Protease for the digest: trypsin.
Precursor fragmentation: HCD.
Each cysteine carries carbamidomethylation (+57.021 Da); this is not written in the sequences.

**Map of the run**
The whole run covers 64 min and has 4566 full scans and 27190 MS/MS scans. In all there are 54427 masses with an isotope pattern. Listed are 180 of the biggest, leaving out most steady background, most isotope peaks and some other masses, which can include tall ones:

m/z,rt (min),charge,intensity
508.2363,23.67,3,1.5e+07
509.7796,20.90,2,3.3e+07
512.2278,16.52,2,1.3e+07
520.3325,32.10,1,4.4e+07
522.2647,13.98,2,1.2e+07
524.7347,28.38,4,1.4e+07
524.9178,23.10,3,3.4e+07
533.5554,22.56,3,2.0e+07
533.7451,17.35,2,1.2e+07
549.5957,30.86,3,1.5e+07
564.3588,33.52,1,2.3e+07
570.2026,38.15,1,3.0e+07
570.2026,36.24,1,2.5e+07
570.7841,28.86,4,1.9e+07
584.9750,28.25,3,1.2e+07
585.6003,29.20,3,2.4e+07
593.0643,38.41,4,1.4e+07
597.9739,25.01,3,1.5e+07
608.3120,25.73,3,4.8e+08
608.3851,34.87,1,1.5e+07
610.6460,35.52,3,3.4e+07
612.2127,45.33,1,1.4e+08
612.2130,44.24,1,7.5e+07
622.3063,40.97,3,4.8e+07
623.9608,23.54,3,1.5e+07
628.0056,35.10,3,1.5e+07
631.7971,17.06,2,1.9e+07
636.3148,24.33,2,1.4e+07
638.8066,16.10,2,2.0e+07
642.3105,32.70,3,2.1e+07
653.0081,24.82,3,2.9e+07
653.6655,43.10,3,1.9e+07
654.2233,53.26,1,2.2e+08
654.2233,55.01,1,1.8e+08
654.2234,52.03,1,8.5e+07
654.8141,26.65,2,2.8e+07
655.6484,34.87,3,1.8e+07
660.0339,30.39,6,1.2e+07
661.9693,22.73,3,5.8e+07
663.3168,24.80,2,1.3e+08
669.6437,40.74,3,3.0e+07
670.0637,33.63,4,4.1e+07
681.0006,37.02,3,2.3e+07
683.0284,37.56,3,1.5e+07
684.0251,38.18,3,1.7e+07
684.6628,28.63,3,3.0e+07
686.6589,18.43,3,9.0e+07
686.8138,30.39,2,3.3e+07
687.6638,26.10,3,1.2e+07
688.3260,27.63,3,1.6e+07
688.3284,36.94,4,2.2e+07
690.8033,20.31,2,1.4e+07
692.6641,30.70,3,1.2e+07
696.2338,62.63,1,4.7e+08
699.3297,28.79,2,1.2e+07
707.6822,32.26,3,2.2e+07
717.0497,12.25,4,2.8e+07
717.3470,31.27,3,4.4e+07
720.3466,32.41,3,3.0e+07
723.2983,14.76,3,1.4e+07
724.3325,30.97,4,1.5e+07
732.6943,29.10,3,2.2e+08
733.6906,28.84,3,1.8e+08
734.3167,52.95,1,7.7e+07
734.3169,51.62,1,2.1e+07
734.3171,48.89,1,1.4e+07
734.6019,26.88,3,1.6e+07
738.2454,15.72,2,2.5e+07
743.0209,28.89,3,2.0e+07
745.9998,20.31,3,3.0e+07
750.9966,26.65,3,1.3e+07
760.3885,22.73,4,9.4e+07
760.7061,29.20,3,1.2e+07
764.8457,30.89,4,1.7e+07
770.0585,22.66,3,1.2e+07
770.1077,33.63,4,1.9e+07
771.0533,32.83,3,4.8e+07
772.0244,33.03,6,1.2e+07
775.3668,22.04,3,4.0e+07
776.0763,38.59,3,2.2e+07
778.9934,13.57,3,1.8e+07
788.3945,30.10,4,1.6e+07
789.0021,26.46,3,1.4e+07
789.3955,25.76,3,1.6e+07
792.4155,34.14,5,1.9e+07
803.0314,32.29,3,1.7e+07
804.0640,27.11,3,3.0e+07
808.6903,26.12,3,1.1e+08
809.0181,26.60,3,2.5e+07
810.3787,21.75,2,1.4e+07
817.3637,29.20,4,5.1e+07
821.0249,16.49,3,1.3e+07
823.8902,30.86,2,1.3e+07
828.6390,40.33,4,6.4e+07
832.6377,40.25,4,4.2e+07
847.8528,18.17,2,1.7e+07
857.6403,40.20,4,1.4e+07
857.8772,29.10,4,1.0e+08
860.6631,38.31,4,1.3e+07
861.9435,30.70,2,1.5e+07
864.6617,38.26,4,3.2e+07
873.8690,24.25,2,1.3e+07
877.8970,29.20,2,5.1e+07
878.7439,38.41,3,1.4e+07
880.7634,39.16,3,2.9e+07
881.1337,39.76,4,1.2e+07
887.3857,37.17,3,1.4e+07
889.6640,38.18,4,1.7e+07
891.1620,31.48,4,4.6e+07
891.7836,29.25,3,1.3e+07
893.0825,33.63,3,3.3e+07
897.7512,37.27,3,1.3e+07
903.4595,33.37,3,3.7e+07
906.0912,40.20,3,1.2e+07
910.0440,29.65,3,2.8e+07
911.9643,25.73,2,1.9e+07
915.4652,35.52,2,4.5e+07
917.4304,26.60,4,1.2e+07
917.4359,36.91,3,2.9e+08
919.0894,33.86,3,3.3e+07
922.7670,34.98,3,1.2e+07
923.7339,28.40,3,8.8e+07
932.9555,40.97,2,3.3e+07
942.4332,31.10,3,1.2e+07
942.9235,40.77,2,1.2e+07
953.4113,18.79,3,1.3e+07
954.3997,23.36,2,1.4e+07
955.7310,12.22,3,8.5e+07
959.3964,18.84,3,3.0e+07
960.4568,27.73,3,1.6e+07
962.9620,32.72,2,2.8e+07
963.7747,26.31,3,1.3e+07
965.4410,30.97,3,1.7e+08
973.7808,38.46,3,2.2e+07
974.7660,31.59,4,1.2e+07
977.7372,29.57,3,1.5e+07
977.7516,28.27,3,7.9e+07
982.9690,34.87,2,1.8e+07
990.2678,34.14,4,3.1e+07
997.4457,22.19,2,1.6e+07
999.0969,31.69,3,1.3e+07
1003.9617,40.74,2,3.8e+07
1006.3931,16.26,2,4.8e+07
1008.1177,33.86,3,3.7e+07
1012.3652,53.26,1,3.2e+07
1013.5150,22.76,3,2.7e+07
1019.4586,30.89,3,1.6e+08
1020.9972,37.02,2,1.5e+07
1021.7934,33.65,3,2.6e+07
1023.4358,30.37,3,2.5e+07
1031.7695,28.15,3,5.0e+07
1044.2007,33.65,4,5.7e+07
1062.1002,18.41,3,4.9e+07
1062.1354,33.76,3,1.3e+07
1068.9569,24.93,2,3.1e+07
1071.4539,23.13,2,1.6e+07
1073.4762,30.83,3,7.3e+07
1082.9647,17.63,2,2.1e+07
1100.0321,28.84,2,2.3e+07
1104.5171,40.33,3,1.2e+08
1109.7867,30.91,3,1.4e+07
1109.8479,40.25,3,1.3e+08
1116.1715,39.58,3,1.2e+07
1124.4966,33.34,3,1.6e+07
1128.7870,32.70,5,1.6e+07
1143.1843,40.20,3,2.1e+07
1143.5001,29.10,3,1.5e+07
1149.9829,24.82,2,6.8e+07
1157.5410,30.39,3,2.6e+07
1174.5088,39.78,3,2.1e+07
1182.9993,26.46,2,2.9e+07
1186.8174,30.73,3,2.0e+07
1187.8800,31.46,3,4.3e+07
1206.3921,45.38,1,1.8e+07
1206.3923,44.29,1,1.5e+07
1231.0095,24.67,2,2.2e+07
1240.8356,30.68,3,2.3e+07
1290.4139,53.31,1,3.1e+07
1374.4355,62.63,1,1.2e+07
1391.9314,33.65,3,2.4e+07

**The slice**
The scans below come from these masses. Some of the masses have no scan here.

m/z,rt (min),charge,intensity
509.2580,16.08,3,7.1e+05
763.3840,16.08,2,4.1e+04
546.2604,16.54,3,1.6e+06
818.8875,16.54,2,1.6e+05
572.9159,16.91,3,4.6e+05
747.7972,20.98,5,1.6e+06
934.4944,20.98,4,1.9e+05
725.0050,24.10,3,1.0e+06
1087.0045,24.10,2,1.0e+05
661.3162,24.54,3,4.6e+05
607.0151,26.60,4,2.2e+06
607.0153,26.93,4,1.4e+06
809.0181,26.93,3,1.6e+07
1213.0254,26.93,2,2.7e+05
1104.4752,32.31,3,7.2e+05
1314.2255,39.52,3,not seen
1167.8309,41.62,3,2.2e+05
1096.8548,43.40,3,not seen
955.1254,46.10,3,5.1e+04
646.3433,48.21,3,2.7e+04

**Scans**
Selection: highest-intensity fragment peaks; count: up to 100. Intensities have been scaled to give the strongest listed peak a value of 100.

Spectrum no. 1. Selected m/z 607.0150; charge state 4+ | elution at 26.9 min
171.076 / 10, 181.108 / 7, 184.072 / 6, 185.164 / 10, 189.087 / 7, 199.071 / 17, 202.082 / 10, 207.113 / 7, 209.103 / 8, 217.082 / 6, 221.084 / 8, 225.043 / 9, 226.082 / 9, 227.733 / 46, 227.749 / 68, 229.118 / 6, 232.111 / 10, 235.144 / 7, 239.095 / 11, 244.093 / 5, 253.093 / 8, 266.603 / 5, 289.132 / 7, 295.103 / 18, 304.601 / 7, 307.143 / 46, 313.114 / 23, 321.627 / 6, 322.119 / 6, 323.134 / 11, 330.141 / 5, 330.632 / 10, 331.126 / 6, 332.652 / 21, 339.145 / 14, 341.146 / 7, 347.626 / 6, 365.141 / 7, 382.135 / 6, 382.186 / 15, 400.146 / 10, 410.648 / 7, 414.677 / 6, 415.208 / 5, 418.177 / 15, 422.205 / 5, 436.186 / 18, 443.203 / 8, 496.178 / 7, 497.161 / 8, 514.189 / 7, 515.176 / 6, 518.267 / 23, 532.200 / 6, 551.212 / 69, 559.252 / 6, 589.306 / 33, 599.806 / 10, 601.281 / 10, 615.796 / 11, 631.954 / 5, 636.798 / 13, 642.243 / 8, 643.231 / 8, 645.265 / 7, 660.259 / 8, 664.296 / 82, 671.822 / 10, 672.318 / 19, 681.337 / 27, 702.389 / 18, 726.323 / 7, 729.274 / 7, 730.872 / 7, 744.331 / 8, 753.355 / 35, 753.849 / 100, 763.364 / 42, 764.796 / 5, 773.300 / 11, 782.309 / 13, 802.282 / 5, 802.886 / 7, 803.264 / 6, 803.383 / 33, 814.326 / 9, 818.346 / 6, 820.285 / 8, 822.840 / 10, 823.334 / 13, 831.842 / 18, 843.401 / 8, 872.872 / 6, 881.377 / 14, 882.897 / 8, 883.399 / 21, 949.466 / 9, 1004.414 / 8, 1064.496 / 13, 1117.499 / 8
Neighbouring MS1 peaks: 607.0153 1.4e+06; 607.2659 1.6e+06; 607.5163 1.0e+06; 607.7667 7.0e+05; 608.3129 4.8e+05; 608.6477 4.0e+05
Interpretation: ESNSNQCVYAAHN(deam)SVVIDECK
Match probability: 0.99
Other contenders: none
Ion assignments: y13++ = 753.849, y5 = 664.296, y4 = 551.212, y2 = 307.143, y6 = 763.364, y14++ = 803.383, b3-H2O = 313.114, y5++ = 332.652, y15++ = 883.399, y12++ = 672.318, y3 = 436.186, b15++ = 831.842, b2-H2O = 199.071, y3-H2O = 418.177, y6++ = 382.186, b16++ = 881.377, y9 = 1064.496, b15-NH3++ = 823.334, b14++ = 782.309, y11++ = 636.798, b14-H2O++ = 773.300, y10++ = 601.281, int. SN = 202.082, b4-H2O = 400.146, b15-H2O++ = 822.840, y8 = 949.466, b7 = 820.285, b6-NH3 = 643.231, b6-H2O = 642.243, int. HN(deam) = 253.093, int. AH = 209.103, int. YAAH = 443.203, b6 = 660.259, y2-H2O = 289.132, a2 = 189.087, int. AH-CO = 181.108, b5-H2O = 514.189, int. SN-H2O = 184.072, int. ID = 229.118, b5 = 532.200, b2 = 217.082, b7-NH3 = 803.264, b3 = 331.126, b5-NH3 = 515.176, b16-NH3++ = 872.872, b7-H2O = 802.282, y16+++ = 631.954, int. SNQ = 330.141

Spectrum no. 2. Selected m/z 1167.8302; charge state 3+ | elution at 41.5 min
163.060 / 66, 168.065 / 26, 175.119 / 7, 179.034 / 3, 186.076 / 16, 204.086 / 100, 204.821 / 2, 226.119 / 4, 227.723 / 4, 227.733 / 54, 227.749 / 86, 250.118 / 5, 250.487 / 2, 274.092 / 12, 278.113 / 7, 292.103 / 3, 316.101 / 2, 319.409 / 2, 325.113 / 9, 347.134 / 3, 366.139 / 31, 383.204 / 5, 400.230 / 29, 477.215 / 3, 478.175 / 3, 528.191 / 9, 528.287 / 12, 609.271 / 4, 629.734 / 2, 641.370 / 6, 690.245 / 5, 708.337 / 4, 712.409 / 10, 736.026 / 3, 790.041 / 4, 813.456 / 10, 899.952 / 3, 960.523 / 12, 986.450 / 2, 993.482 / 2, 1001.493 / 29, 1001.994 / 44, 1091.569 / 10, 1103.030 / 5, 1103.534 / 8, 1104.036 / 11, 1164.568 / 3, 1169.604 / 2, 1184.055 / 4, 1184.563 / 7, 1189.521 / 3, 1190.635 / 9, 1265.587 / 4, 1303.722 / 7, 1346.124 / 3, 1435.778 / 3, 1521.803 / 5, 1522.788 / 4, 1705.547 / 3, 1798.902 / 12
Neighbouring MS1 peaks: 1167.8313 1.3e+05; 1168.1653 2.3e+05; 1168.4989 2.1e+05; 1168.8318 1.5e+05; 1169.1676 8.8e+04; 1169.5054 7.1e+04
Interpretation: NYSMIVMFTALQPQR carrying about 1703 Da of N-glycan of unsettled composition
Match probability: 0.90
Other contenders: none
Ion assignments: HexNAc = 204.086, Y1++ M+1 = 1001.994, HexHexNAc = 366.139, y3 = 400.230, Y1++ = 1001.493, HexNAc-2H2O = 168.065, HexNAc-H2O = 186.076, y4 = 528.287, Y0 = 1798.902, y8 = 960.523, Y2++ M+2 = 1104.036, y9 = 1091.569, y7 = 813.456, y6 = 712.409, y10 = 1190.635, Hex2HexNAc = 528.191, Y2++ M+1 = 1103.534, Y3++ M+1 = 1184.563, y11 = 1303.722, y1 = 175.119, b2 = 278.113, y5 = 641.370, y13 = 1521.803, a2 = 250.118, Y2++ = 1103.030, y3-NH3 = 383.204, b5 = 609.271, b6 = 708.337, Y3++ = 1184.055, int. QP = 226.119, b4-H2O = 478.175, b3-H2O = 347.134, Y0++ = 899.952, b8 = 986.450

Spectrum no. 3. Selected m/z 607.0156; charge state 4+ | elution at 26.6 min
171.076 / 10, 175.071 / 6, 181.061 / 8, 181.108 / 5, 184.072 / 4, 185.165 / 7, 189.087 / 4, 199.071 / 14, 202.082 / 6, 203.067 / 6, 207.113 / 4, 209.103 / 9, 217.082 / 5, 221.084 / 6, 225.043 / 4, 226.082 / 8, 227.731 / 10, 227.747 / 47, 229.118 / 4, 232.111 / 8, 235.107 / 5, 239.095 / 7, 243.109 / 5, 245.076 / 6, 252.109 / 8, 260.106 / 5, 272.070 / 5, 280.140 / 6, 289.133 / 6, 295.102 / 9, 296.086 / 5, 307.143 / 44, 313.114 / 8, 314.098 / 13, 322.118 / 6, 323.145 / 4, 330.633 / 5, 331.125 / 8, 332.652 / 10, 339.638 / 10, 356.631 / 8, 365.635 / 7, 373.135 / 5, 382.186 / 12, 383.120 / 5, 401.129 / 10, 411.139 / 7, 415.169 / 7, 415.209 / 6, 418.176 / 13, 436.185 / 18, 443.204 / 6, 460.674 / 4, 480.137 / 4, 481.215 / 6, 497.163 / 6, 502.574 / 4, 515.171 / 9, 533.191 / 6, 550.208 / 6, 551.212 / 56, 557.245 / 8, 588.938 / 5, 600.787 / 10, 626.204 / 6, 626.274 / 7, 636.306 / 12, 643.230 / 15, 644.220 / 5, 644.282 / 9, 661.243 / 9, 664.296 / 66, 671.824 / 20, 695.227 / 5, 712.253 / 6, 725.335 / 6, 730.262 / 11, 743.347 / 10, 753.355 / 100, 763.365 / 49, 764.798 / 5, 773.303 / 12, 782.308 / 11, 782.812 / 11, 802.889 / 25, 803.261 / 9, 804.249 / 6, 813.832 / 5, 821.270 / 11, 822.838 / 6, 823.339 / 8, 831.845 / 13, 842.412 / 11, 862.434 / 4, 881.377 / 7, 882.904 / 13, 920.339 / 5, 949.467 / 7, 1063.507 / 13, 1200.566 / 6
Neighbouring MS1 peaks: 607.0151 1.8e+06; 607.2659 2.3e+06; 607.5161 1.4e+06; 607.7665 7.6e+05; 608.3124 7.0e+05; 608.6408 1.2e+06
Same precursor as scan 1 and at about the same time. A modification may sit on another residue here, which would move the fragments between the two sites. Recurring here: scan 1's y2, y3, y4, y5, y5++, y6, y6++ and y8.
Interpretation: ESN(deam)SNQCVYAAHNSVVIDECK
Match probability: 0.60
Other contenders: ESNSN(deam)QCVYAAHNSVVIDECK (prob. 0.35)
Localization is not certain.
Ion assignments (best match): y13++ = 753.355, y5 = 664.296, y4 = 551.212, y6 = 763.365, y2 = 307.143, y14++ = 802.889, y12++ = 671.824, y3 = 436.185, b6-H2O = 643.230, b2-H2O = 199.071, y15++ = 882.904, b3-H2O = 314.098, y3-H2O = 418.176, b15++ = 831.845, y9 = 1063.507, b14-H2O++ = 773.303, y6++ = 382.186, y11++ = 636.306, b14++ M+1 = 782.812, b7 = 821.270, b14++ = 782.308, y5++ = 332.652, y10++ = 600.787, b4-H2O = 401.129, b6 = 661.243, int. AH = 209.103, b5-H2O = 515.171, b7-H2O = 803.261, b15-H2O++ M+1 = 823.339, int. CV-CO = 232.111, int. HN = 252.109, y8 = 949.467, b16++ = 881.377, int. YAAH = 443.204, b7-NH3 = 804.249, int. SN(deam) = 203.067, y10 = 1200.566, y2-H2O = 289.133, int. DE = 245.076, int. SN = 202.082, b15-H2O++ = 822.838, int. SN(deam)-CO = 175.071, int. AAH = 280.140, b6-NH3 = 644.220, int. NQ = 243.109, b8 = 920.339, y15+++ = 588.938, int. AH-CO = 181.108, b2 = 217.082, int. YA = 235.107, int. CV = 260.106, int. YA-CO = 207.113, y7 = 862.434, int. ID = 229.118, int. SN-H2O = 184.072, int. AHN = 323.145, a2 = 189.087, y13+++ = 502.574

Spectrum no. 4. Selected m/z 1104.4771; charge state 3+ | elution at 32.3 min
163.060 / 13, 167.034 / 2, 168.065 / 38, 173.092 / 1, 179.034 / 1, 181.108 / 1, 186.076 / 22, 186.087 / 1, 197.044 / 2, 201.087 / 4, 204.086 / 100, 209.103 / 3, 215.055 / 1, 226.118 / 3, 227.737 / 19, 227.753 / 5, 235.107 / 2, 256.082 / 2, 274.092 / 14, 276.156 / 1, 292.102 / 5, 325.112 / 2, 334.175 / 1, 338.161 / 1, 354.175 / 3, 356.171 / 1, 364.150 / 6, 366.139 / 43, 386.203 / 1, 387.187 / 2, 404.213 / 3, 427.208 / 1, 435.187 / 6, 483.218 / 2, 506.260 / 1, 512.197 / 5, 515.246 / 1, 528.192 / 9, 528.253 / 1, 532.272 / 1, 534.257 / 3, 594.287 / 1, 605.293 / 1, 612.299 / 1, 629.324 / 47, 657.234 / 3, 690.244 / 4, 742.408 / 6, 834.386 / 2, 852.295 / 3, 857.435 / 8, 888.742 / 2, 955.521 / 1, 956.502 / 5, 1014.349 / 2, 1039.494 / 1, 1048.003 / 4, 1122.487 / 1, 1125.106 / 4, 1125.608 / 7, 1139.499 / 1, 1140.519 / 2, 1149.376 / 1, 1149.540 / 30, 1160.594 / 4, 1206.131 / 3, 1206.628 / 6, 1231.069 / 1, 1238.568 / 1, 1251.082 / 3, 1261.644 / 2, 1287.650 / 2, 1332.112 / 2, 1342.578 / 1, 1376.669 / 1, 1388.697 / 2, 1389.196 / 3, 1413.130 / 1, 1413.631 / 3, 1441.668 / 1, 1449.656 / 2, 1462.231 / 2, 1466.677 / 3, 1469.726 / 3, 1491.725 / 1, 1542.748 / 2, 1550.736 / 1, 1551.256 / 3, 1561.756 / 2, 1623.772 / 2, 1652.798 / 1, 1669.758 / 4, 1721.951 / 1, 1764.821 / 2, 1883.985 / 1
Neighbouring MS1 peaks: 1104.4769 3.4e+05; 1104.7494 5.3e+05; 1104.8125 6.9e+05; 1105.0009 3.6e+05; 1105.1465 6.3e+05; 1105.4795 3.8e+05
Interpretation: AEYAVANDTGFVDIPQQEK carrying about 1216 Da of N-glycan of unsettled composition
Match probability: 0.90
Other contenders: none
Ion assignments: HexNAc = 204.086, y5 = 629.324, HexHexNAc = 366.139, HexNAc-2H2O = 168.065, Y1++ = 1149.540, HexNAc-H2O = 186.076, Hex2HexNAc = 528.192, y7 = 857.435, b3 = 364.150, b4 = 435.187, y6 = 742.408, y8 = 956.502, y10 = 1160.594, Y0++ = 1048.003, b2 = 201.087, Y4++ M+1 = 1413.631, y3 = 404.213, Y2++ = 1251.082, b5 = 534.257, int. PQQ = 354.175, b14 = 1466.677, int. PQ = 226.118, int. PQQE = 483.218, Y2+++ = 834.386, Y3++ = 1332.112, y14 = 1561.756, y11 = 1261.644, int. YA = 235.107, b14-NH3 = 1449.656, y3-NH3 = 387.187, b11 = 1139.499, b6 = 605.293, y3-H2O = 386.203, a5 = 506.260, y12 = 1376.669, y5-NH3 = 612.299, y2 = 276.156, b12 = 1238.568, int. AN = 186.087, y4-NH3 = 515.246, Y4++ = 1413.130, int. YAV = 334.175, y4 = 532.272, a2 = 173.092

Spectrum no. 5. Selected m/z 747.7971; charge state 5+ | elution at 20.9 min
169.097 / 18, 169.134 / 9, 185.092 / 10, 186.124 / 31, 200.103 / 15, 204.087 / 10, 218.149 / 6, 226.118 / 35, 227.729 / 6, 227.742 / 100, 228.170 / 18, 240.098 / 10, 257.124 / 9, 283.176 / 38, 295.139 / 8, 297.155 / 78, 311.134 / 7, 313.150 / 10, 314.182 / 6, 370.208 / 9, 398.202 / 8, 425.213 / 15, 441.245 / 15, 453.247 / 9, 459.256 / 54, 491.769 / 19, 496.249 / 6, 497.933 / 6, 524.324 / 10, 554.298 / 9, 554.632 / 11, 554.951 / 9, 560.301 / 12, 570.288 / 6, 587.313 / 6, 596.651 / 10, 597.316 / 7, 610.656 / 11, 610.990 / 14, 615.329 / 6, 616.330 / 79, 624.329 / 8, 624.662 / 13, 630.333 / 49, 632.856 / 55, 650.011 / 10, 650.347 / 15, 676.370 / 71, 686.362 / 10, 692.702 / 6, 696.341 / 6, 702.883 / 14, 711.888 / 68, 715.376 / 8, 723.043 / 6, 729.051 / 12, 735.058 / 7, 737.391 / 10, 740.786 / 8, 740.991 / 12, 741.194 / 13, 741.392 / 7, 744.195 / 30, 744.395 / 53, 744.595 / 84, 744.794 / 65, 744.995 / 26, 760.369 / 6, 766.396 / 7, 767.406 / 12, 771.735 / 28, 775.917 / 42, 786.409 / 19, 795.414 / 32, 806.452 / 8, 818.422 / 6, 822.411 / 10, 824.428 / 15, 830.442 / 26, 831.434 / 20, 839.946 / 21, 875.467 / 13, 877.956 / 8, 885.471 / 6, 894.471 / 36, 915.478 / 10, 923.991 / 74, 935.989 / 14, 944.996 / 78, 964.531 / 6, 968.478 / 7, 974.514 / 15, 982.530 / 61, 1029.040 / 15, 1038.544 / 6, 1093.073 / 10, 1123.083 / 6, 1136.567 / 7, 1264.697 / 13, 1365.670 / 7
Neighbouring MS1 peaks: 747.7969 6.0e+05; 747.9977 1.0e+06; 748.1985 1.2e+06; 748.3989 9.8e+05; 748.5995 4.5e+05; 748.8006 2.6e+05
Interpretation: VKPQAPGTGKPSQQSPAQTPAQQASPGKPVAQQPGSAK
Match probability: 0.99
Other contenders: none
Ion assignments: p-NH3^5 M+1 = 744.595, y19+++ = 616.330, int. PQA = 297.155, b19++ = 944.996, y19++ = 923.991, y14++ = 676.370, y15++ = 711.888, p-NH3^5 M+2 = 744.794, y10 = 982.530, y13++ = 632.856, y5 = 459.256, p-NH3^5 = 744.395, b19+++ = 630.333, y16++ = 775.917, int. GKP = 283.176, b18++ = 894.471, int. PQ = 226.118, b24+++ = 795.414, int. GK = 186.124, p-H2O^5 = 744.195, b23+++ = 771.735, p-NH3^5 M+3 = 744.995, b17++ = 830.442, y17++ = 839.946, y17-NH3++ = 831.434, y10++ = 491.769, y8 = 786.409, int. AP = 169.097, b2 = 228.170, int. QA = 200.103, b25+++ = 824.428, int. PAQQ = 425.213, y5-H2O = 441.245, y20++ = 974.514, y20+++ M+1 = 650.347, b21++ = 1029.040, b19-H2O++ = 935.989, b14++ = 702.883, y18++ = 875.467, y13 = 1264.697, y17+++ = 560.301, y16-NH3++ = 767.406, b22+++ = 729.051, b15-H2O++ = 737.391, int. PSQ = 313.150, y20+++ = 650.011, y19-NH3++ = 915.478, b21+++ = 686.362, b18+++ = 596.651, int. PS = 185.092, b22++ = 1093.073, int. GKPS = 370.208, int. QQ = 257.124, int. PAQT = 398.202, int. PSQ-H2O = 295.139, y7 = 715.376, y9 = 885.471, int. PAQQA = 496.249, b15+++ = 497.933, y2 = 218.149, y21++ = 1038.544, y6-NH3 = 570.288, y6 = 587.313, y21+++ = 692.702

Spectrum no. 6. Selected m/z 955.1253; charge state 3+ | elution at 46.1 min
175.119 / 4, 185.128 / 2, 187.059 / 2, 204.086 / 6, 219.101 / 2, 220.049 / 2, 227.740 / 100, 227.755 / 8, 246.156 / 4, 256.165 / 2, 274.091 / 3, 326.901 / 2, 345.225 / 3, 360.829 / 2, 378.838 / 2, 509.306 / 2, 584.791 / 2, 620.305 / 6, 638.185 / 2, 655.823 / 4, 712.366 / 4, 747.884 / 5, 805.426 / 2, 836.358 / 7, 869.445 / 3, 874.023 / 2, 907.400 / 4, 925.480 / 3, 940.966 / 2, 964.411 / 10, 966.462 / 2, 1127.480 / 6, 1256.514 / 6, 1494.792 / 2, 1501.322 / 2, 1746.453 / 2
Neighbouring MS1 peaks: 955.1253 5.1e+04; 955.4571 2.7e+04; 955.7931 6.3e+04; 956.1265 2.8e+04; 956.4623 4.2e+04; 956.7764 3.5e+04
Interpretation: ILGPGAGEMVNEAALALEYGASCEDVAR
Match probability: 0.90
Other contenders: none
Ion assignments: y9 = 964.411, y7 = 836.358, y10 = 1127.480, y11 = 1256.514, y2 = 246.156, y8 = 907.400, y1 = 175.119, b10 = 925.480, y3 = 345.225, int. AAL = 256.165, b6 = 509.306

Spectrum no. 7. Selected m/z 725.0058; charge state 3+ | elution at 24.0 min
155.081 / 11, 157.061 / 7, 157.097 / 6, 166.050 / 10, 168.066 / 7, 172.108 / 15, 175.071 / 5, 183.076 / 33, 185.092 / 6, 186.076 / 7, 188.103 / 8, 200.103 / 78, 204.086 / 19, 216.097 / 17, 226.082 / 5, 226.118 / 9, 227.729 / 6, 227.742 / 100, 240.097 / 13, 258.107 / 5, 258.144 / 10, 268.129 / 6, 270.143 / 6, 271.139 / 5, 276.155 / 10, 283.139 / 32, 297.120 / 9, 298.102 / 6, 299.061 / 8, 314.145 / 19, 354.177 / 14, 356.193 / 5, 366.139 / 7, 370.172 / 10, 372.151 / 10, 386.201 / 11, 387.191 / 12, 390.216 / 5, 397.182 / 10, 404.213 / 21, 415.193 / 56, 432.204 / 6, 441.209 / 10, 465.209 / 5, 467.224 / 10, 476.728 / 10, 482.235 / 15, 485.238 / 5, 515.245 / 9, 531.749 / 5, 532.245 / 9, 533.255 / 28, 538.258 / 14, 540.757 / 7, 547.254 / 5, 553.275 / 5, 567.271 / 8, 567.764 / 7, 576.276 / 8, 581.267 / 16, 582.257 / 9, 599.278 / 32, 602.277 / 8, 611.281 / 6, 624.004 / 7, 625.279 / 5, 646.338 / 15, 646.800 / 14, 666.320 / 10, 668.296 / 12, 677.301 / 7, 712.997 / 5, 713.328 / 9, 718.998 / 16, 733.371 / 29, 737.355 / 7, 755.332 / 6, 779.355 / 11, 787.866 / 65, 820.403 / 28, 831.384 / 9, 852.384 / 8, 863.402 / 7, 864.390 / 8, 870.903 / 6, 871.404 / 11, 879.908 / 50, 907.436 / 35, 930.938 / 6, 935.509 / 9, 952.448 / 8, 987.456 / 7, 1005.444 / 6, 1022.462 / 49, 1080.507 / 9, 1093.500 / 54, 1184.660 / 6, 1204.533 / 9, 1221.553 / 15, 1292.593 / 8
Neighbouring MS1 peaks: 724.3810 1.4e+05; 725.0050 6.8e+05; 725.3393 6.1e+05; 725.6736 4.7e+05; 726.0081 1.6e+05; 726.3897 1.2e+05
Interpretation: AQNTPSPGQAQADSSSLEQEK
Match probability: 0.99
Other contenders: none
Ion assignments: b2 = 200.103, y15++ = 787.866, b4 = 415.193, y10 = 1093.500, y17++ = 879.908, y9 = 1022.462, y8 = 907.436, b2-NH3 = 183.076, int. PGQ = 283.139, b6 = 599.278, y6 = 733.371, y4 = 533.255, y7 = 820.403, y3 = 404.213, b3 = 314.145, int. NT = 216.097, b6-H2O = 581.267, p-H2O+++ = 718.998, a2 = 172.108, int. PGQAQ = 482.235, y5 = 646.338, y11 = 1221.553, int. PGQA = 354.177, y12++ = 646.800, int. PSPGQA = 538.258, int. EQ-H2O = 240.097, y3-NH3 = 387.191, int. PG = 155.081, y17-NH3++ = 871.404, y15-NH3++ = 779.355, y3-H2O = 386.201, int. PSPGQ = 467.224, int. SPGQ = 370.172, y2-H2O = 258.144, int. QNTP = 441.209, y2 = 276.155, b4-H2O = 397.182, y4-H2O = 515.245, y11-NH3 = 1204.533, b11 = 1080.507, b3-NH3 = 297.120, y16++ = 831.384, int. NT-CO = 188.103, y11-H2O++ = 602.277, b9-NH3 = 864.390, b10 = 952.448, y12 = 1292.593, b9-H2O = 863.402, y19++ = 987.456, int. SS-H2O = 157.061, int. PS = 185.092, int. PS-CO = 157.097, y11++ = 611.281, y9-NH3 = 1005.444, y17-H2O++ = 870.903, int. AQA = 271.139, int. SS = 175.071, y10++ = 547.254, int. EQ = 258.107, int. PGQAQA = 553.275

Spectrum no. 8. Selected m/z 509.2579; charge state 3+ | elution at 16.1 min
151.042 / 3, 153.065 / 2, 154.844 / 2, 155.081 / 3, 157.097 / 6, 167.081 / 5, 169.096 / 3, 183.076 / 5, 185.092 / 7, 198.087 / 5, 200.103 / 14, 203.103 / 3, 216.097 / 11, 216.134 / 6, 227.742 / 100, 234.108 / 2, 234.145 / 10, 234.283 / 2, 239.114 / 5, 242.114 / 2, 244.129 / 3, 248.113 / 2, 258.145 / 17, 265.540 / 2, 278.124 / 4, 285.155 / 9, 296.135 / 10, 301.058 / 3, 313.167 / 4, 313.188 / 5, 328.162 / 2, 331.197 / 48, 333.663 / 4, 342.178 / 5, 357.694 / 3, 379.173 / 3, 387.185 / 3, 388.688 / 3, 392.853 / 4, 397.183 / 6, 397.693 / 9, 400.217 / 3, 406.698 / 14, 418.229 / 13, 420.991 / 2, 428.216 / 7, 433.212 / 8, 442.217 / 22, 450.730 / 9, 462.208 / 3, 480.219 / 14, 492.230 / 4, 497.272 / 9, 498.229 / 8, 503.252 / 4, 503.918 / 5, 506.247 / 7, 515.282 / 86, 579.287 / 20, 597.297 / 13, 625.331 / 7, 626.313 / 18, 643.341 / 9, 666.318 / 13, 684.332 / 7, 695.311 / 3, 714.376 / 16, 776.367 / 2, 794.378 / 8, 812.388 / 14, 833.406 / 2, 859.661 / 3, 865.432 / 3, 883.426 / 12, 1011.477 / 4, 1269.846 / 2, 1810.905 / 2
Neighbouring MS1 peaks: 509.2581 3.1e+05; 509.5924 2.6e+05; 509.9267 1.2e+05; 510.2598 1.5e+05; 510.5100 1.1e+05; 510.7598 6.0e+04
Interpretation: SAHTTVSQAQPSPSK
Match probability: 0.99
Other contenders: none
Ion assignments: y5 = 515.282, y3 = 331.197, b9++ = 442.217, b6-H2O = 579.287, y6-NH3 = 626.313, y5++ = 258.145, y7 = 714.376, b5-H2O = 480.219, int. QA = 200.103, b8++ = 406.698, b8 = 812.388, b6 = 597.297, y4 = 418.229, b7-H2O = 666.318, b9 = 883.426, int. SQ = 216.097, y2 = 234.145, b3 = 296.135, b8-H2O++ = 397.693, y5-H2O = 497.272, y6 = 643.341, b5 = 498.229, b9-H2O++ = 433.212, b8-H2O = 794.378, b10++ = 506.247, b7 = 684.332, y6-H2O = 625.331, int. PS = 185.092, b4 = 397.183, y3-H2O++ = 157.097, y2-H2O = 216.134, int. HT = 239.114, y3-H2O = 313.188, int. PS-H2O = 167.081, int. SQ-H2O = 198.087, b10 = 1011.477, b3-H2O = 278.124, p-H2O+++ = 503.252, b7-H2O++ = 333.663, y6-H2O++ = 313.167, int. TT = 203.103, y4-H2O = 400.217, y7++ = 357.694, b4-H2O = 379.173, int. QAQ = 328.162

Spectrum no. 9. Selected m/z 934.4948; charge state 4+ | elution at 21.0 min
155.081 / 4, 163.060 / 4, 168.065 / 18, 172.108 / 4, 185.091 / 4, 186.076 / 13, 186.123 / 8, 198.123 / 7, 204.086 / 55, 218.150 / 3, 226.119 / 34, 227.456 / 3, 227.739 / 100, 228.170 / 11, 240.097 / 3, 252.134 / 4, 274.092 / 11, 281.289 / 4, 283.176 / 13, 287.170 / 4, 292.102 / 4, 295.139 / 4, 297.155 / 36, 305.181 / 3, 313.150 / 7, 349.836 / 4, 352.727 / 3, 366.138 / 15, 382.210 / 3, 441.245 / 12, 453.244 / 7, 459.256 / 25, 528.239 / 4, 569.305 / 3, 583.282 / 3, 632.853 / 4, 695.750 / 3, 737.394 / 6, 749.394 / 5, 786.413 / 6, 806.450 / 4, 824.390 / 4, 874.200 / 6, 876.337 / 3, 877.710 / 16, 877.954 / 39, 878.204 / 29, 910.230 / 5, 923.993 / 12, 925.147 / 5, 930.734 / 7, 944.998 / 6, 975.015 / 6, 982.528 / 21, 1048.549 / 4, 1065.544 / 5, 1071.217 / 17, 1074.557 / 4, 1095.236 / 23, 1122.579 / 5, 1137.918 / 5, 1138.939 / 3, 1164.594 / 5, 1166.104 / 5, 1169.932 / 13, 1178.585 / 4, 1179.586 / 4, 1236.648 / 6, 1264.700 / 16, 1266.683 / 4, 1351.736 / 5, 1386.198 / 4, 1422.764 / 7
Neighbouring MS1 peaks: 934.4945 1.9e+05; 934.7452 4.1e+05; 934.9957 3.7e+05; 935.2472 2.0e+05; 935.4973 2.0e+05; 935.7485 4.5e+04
The same neutral mass as scan 5, at another charge and at about the same time. Shared peaks include scan 5's b19++, y2, y5, y8, y10, y13, y13++ and y19++.
Interpretation: VKPQAPGTGKPSQQSPAQTPAQQASPGKPVAQQPGSAK
Match probability: 0.90
Other contenders: none
Ion assignments: int. PQA = 297.155, int. APG = 226.119, y5 = 459.256, y10 = 982.528, y33+++ = 1071.217, y13 = 1264.700, int. GKP = 283.176, y36+++ = 1169.932, y19++ = 923.993, y5-H2O = 441.245, b2 = 228.170, int. PSQ = 313.150, y15 = 1422.764, b15-H2O++ = 737.394, b19++ = 944.998, y8 = 786.413, y24++ = 1166.104, y14 = 1351.736, y23++ = 1122.579, y22-NH3++ = 1065.544, y28++ = 1386.198, y13++ = 632.853, y3-H2O = 287.170, int. PSQQS = 528.239, int. PSQ-H2O = 295.139, int. PAQQAS = 583.282, y6-H2O = 569.305, y3 = 305.181, y2 = 218.150

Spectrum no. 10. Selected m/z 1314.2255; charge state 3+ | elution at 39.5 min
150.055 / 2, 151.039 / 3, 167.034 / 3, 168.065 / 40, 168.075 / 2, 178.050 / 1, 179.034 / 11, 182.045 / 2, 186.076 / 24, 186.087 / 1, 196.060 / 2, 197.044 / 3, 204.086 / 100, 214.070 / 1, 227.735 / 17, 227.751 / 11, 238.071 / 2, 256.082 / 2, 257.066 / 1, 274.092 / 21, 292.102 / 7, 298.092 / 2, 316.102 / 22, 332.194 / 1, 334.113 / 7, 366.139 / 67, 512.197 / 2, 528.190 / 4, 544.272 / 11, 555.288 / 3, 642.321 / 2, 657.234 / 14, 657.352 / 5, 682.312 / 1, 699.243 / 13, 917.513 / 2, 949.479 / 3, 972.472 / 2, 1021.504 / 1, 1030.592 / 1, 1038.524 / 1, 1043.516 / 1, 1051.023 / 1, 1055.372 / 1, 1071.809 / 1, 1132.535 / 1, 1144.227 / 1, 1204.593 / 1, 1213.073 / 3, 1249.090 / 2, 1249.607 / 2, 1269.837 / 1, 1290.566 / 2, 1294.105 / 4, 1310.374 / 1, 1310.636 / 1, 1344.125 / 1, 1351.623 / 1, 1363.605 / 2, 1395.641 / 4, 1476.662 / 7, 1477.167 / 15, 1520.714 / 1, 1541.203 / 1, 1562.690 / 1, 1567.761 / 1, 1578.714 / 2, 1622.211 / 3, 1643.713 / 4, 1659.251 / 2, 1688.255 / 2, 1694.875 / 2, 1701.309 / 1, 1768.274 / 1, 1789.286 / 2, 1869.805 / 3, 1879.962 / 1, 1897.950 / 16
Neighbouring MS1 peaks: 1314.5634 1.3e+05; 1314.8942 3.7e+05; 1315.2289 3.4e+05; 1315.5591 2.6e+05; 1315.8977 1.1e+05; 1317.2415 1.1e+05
Interpretation: YTGNASALFILPDQGK carrying about 2246 Da of N-glycan of unsettled composition
Match probability: 0.90
Other contenders: none
Ion assignments: HexNAc = 204.086, HexHexNAc = 366.139, HexNAc-2H2O = 168.065, HexNAc-H2O = 186.076, NeuAc-H2O = 274.092, Y1 = 1897.950, HexHexNAcNeuAc = 657.234, y5 = 544.272, NeuAc = 292.102, y6 = 657.352, Hex2HexNAc = 528.190, Y5++ = 1294.105, Y1++ = 949.479, Y4++ = 1213.073, Y0 = 1694.875, y8 = 917.513, Y2++ = 1051.023, b10-NH3 = 1021.504, y9 = 1030.592, b10 = 1038.524, y3 = 332.194, int. NA = 186.087

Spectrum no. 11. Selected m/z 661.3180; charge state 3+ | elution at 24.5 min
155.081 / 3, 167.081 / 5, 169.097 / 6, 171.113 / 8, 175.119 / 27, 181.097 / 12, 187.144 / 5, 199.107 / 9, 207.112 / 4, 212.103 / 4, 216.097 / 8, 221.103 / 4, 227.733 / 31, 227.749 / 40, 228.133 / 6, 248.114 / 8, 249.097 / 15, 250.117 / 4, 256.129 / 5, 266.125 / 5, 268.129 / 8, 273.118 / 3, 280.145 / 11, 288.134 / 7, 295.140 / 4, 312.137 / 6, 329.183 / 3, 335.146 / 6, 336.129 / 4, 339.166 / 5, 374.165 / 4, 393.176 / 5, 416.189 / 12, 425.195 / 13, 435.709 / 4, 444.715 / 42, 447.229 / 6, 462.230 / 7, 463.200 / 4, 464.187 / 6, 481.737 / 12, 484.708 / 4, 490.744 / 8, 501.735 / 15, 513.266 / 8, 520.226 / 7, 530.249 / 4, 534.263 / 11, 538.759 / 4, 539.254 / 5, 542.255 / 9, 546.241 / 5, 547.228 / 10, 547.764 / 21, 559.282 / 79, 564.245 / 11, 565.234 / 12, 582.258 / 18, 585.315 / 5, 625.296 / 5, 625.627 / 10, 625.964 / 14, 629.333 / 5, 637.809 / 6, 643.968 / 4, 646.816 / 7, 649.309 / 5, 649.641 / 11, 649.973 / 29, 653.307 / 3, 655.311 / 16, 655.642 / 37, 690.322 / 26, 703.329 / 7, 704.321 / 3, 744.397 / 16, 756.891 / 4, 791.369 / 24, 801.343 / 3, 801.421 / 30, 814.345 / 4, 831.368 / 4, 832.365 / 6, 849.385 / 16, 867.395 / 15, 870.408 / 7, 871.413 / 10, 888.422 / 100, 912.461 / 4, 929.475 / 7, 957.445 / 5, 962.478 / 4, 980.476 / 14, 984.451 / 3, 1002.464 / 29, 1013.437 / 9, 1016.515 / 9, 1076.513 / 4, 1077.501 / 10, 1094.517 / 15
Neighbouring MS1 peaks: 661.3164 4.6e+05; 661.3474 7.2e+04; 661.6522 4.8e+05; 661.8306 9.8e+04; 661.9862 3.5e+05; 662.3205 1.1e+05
Interpretation: QHSQTPSTLNPTMPASER
Match probability: 0.99
Other contenders: none
Ion assignments: y8 = 888.422, y5 = 559.282, y8++ = 444.715, p-NH3+++ = 655.642, y9 = 1002.464, y1 = 175.119, y6 = 690.322, y7 = 791.369, b10++ = 547.764, b5 = 582.258, p-H2O+++ = 655.311, b8-H2O = 849.385, b8 = 867.395, b2-NH3 = 249.097, y9++ = 501.735, b10 = 1094.517, b9 = 980.476, b8-H2O++ = 425.195, b9-H2O++ = 481.737, b5-NH3 = 565.234, int. TP-H2O = 181.097, b5-H2O = 564.245, y5++ = 280.145, b10-NH3 = 1077.501, int. TP = 199.107, y5-NH3 = 542.255, int. PSTLN = 513.266, b9++ = 490.744, int. TP-CO = 171.113, int. SQ = 216.097, b2-H2O = 248.114, y8-H2O = 870.408, b12++ = 646.816, b13-H2O++ = 703.329, y4 = 462.230, b4-NH3 = 464.187, b12-H2O++ = 637.809, int. PA = 169.097, b3-H2O = 335.146, int. LN = 228.133, b2 = 266.125, b10-NH3++ = 539.254, int. PAS = 256.129, b4-H2O = 463.200, b10-H2O++ = 538.759, y8-H2O++ = 435.709, b10-H2O = 1076.513, int. NP = 212.103, y3-NH3 = 374.165, b3-NH3 = 336.129, int. TLN = 329.183, y9-H2O = 984.451

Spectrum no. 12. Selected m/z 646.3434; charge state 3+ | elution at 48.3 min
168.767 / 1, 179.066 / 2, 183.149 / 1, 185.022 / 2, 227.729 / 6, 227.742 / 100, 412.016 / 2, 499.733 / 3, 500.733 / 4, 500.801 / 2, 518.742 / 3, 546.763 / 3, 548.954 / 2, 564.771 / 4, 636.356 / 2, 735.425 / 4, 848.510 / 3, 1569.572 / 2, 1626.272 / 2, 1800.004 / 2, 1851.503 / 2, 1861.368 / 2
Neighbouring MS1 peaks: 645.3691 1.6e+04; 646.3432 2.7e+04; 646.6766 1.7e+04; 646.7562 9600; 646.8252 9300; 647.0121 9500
Interpretation: EMATISEDVIIVTSSLTK
Match probability: 0.60
Other contenders: none
Ion assignments: y7 = 735.425, y8 = 848.510, y6 = 636.356

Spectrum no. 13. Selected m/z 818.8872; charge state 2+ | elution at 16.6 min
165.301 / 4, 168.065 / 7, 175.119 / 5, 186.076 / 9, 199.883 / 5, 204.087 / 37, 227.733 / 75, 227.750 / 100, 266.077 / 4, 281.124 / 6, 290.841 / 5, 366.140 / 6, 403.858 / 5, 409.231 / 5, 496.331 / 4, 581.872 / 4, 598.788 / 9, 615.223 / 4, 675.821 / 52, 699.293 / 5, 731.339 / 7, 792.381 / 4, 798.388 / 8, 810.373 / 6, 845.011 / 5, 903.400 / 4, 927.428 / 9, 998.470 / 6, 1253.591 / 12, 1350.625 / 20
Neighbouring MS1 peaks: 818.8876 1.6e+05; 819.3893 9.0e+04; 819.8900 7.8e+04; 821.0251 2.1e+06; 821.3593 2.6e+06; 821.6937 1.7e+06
Interpretation: ASQPGPTAESQSSPHR
Match probability: 0.99
Other contenders: none
Ion assignments: y13++ = 675.821, y12 = 1253.591, y8 = 927.428, y11++ = 598.788, y7 = 798.388, y14-NH3++ = 731.339, y9 = 998.470, p-NH3++ = 810.373, y3 = 409.231, y1 = 175.119

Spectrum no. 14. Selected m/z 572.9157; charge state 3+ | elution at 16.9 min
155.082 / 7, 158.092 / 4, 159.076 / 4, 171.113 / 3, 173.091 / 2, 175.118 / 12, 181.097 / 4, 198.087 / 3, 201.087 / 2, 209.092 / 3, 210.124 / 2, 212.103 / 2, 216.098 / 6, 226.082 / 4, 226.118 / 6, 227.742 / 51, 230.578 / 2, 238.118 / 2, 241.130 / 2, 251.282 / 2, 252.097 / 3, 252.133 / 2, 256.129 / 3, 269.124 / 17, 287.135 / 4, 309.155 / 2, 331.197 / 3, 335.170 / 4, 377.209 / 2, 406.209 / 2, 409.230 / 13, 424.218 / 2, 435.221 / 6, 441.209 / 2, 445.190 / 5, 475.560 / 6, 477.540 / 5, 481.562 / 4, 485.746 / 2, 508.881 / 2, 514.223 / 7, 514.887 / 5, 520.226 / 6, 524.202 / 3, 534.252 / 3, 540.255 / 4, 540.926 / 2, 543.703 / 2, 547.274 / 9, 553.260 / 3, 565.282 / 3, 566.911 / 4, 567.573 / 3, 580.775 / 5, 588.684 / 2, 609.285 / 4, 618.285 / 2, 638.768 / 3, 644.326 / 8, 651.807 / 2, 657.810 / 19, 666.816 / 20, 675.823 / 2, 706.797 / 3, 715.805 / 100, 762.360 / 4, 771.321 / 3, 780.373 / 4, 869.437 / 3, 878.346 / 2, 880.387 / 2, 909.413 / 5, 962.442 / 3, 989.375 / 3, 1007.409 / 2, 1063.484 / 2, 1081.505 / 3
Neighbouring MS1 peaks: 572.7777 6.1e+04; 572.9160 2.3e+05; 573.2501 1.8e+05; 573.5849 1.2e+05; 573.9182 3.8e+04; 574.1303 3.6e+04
Compared with scan 13, this peptide measures about 79.97 Da heavier. The peaks in common include that scan's y1 and y3. Shifted by that mass, divided by the ion's charge: scan 13's y7 to 878.346, y11++ to 638.768, y13++ to 715.805.
Interpretation: ASQPGPTAESQSS(ph)PHR
Match probability: 0.80
Other contenders: ASQPGPTAESQS(ph)SPHR (prob. 0.15)
Localization is not certain.
Ion assignments (best match): y13++ = 715.805, y13-H3PO4++ = 666.816, b3-H2O = 269.124, y3 = 409.230, y1 = 175.118, int. PG = 155.082, int. SQ = 216.098, y14+++ = 520.226, int. QP = 226.118, y13+++ = 477.540, b2 = 159.076, y1-NH3 = 158.092, p-H3PO4+++ = 540.255, p-H2O+++ = 566.911, b3 = 287.135, y7-H3PO4 = 780.373, y5-H3PO4 = 565.282, y11++ = 638.768, y13-H2O++ = 706.797, y14-NH3++ = 771.321, int. GPT = 256.129, y10-H3PO4 = 1081.505, int. SQ-H2O = 198.087, int. PGPTAE = 553.260, y8-H2O = 989.375, int. AE = 201.087, y7 = 878.346, int. PGP = 252.133, int. TA = 173.091, int. PGPTA = 424.218, y12-H3PO4++ = 618.285, int. GPT-H2O = 238.118, b5 = 441.209

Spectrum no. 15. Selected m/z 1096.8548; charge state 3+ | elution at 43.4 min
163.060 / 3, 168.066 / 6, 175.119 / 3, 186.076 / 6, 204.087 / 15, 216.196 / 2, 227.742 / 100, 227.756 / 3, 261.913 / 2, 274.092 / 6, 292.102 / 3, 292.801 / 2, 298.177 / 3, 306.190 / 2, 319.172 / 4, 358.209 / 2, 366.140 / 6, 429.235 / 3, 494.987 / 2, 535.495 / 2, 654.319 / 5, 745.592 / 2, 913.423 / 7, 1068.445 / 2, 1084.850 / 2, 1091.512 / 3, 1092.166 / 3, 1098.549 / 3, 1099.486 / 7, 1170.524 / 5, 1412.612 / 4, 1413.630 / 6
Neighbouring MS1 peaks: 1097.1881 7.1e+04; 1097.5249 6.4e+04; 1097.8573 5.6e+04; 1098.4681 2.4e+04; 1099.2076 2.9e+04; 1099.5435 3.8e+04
Interpretation: VSLEPSIMYNVTELNSVNQAGECVSTFGSR
Match probability: 0.90
Other contenders: none
Ion assignments: y8 = 913.423, y10 = 1099.486, y6 = 654.319, y11 = 1170.524, y13 = 1412.612, y3 = 319.172, b4 = 429.235, y1 = 175.119

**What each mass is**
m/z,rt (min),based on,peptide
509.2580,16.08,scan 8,SAHTTVSQAQPSPSK
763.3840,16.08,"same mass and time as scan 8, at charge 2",SAHTTVSQAQPSPSK
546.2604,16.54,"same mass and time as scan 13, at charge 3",ASQPGPTAESQSSPHR
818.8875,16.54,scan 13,ASQPGPTAESQSSPHR
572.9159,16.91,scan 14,ASQPGPTAESQSS(ph)PHR (site uncertain)
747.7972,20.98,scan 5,VKPQAPGTGKPSQQSPAQTPAQQASPGKPVAQQPGSAK
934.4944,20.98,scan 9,VKPQAPGTGKPSQQSPAQTPAQQASPGKPVAQQPGSAK
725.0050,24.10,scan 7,AQNTPSPGQAQADSSSLEQEK
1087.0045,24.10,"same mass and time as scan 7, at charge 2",AQNTPSPGQAQADSSSLEQEK
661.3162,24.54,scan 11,QHSQTPSTLNPTMPASER
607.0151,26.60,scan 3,ESN(deam)SNQCVYAAHNSVVIDECK (site uncertain)
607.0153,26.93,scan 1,ESNSNQCVYAAHN(deam)SVVIDECK
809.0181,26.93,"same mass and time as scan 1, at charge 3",ESNSNQCVYAAHN(deam)SVVIDECK
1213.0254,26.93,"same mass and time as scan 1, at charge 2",ESNSNQCVYAAHN(deam)SVVIDECK
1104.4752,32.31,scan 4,AEYAVANDTGFVDIPQQEK carrying about 1216 Da of N-glycan of unsettled composition
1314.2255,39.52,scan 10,YTGNASALFILPDQGK plus an N-glycan near 2246 Da; its composition is open
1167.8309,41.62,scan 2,NYSMIVMFTALQPQR plus an N-glycan near 1703 Da; its composition is open
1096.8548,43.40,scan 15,VSLEPSIMYNVTELNSVNQAGECVSTFGSR
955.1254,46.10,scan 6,ILGPGAGEMVNEAALALEYGASCEDVAR
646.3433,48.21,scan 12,EMATISEDVIIVTSSLTK (uncertain)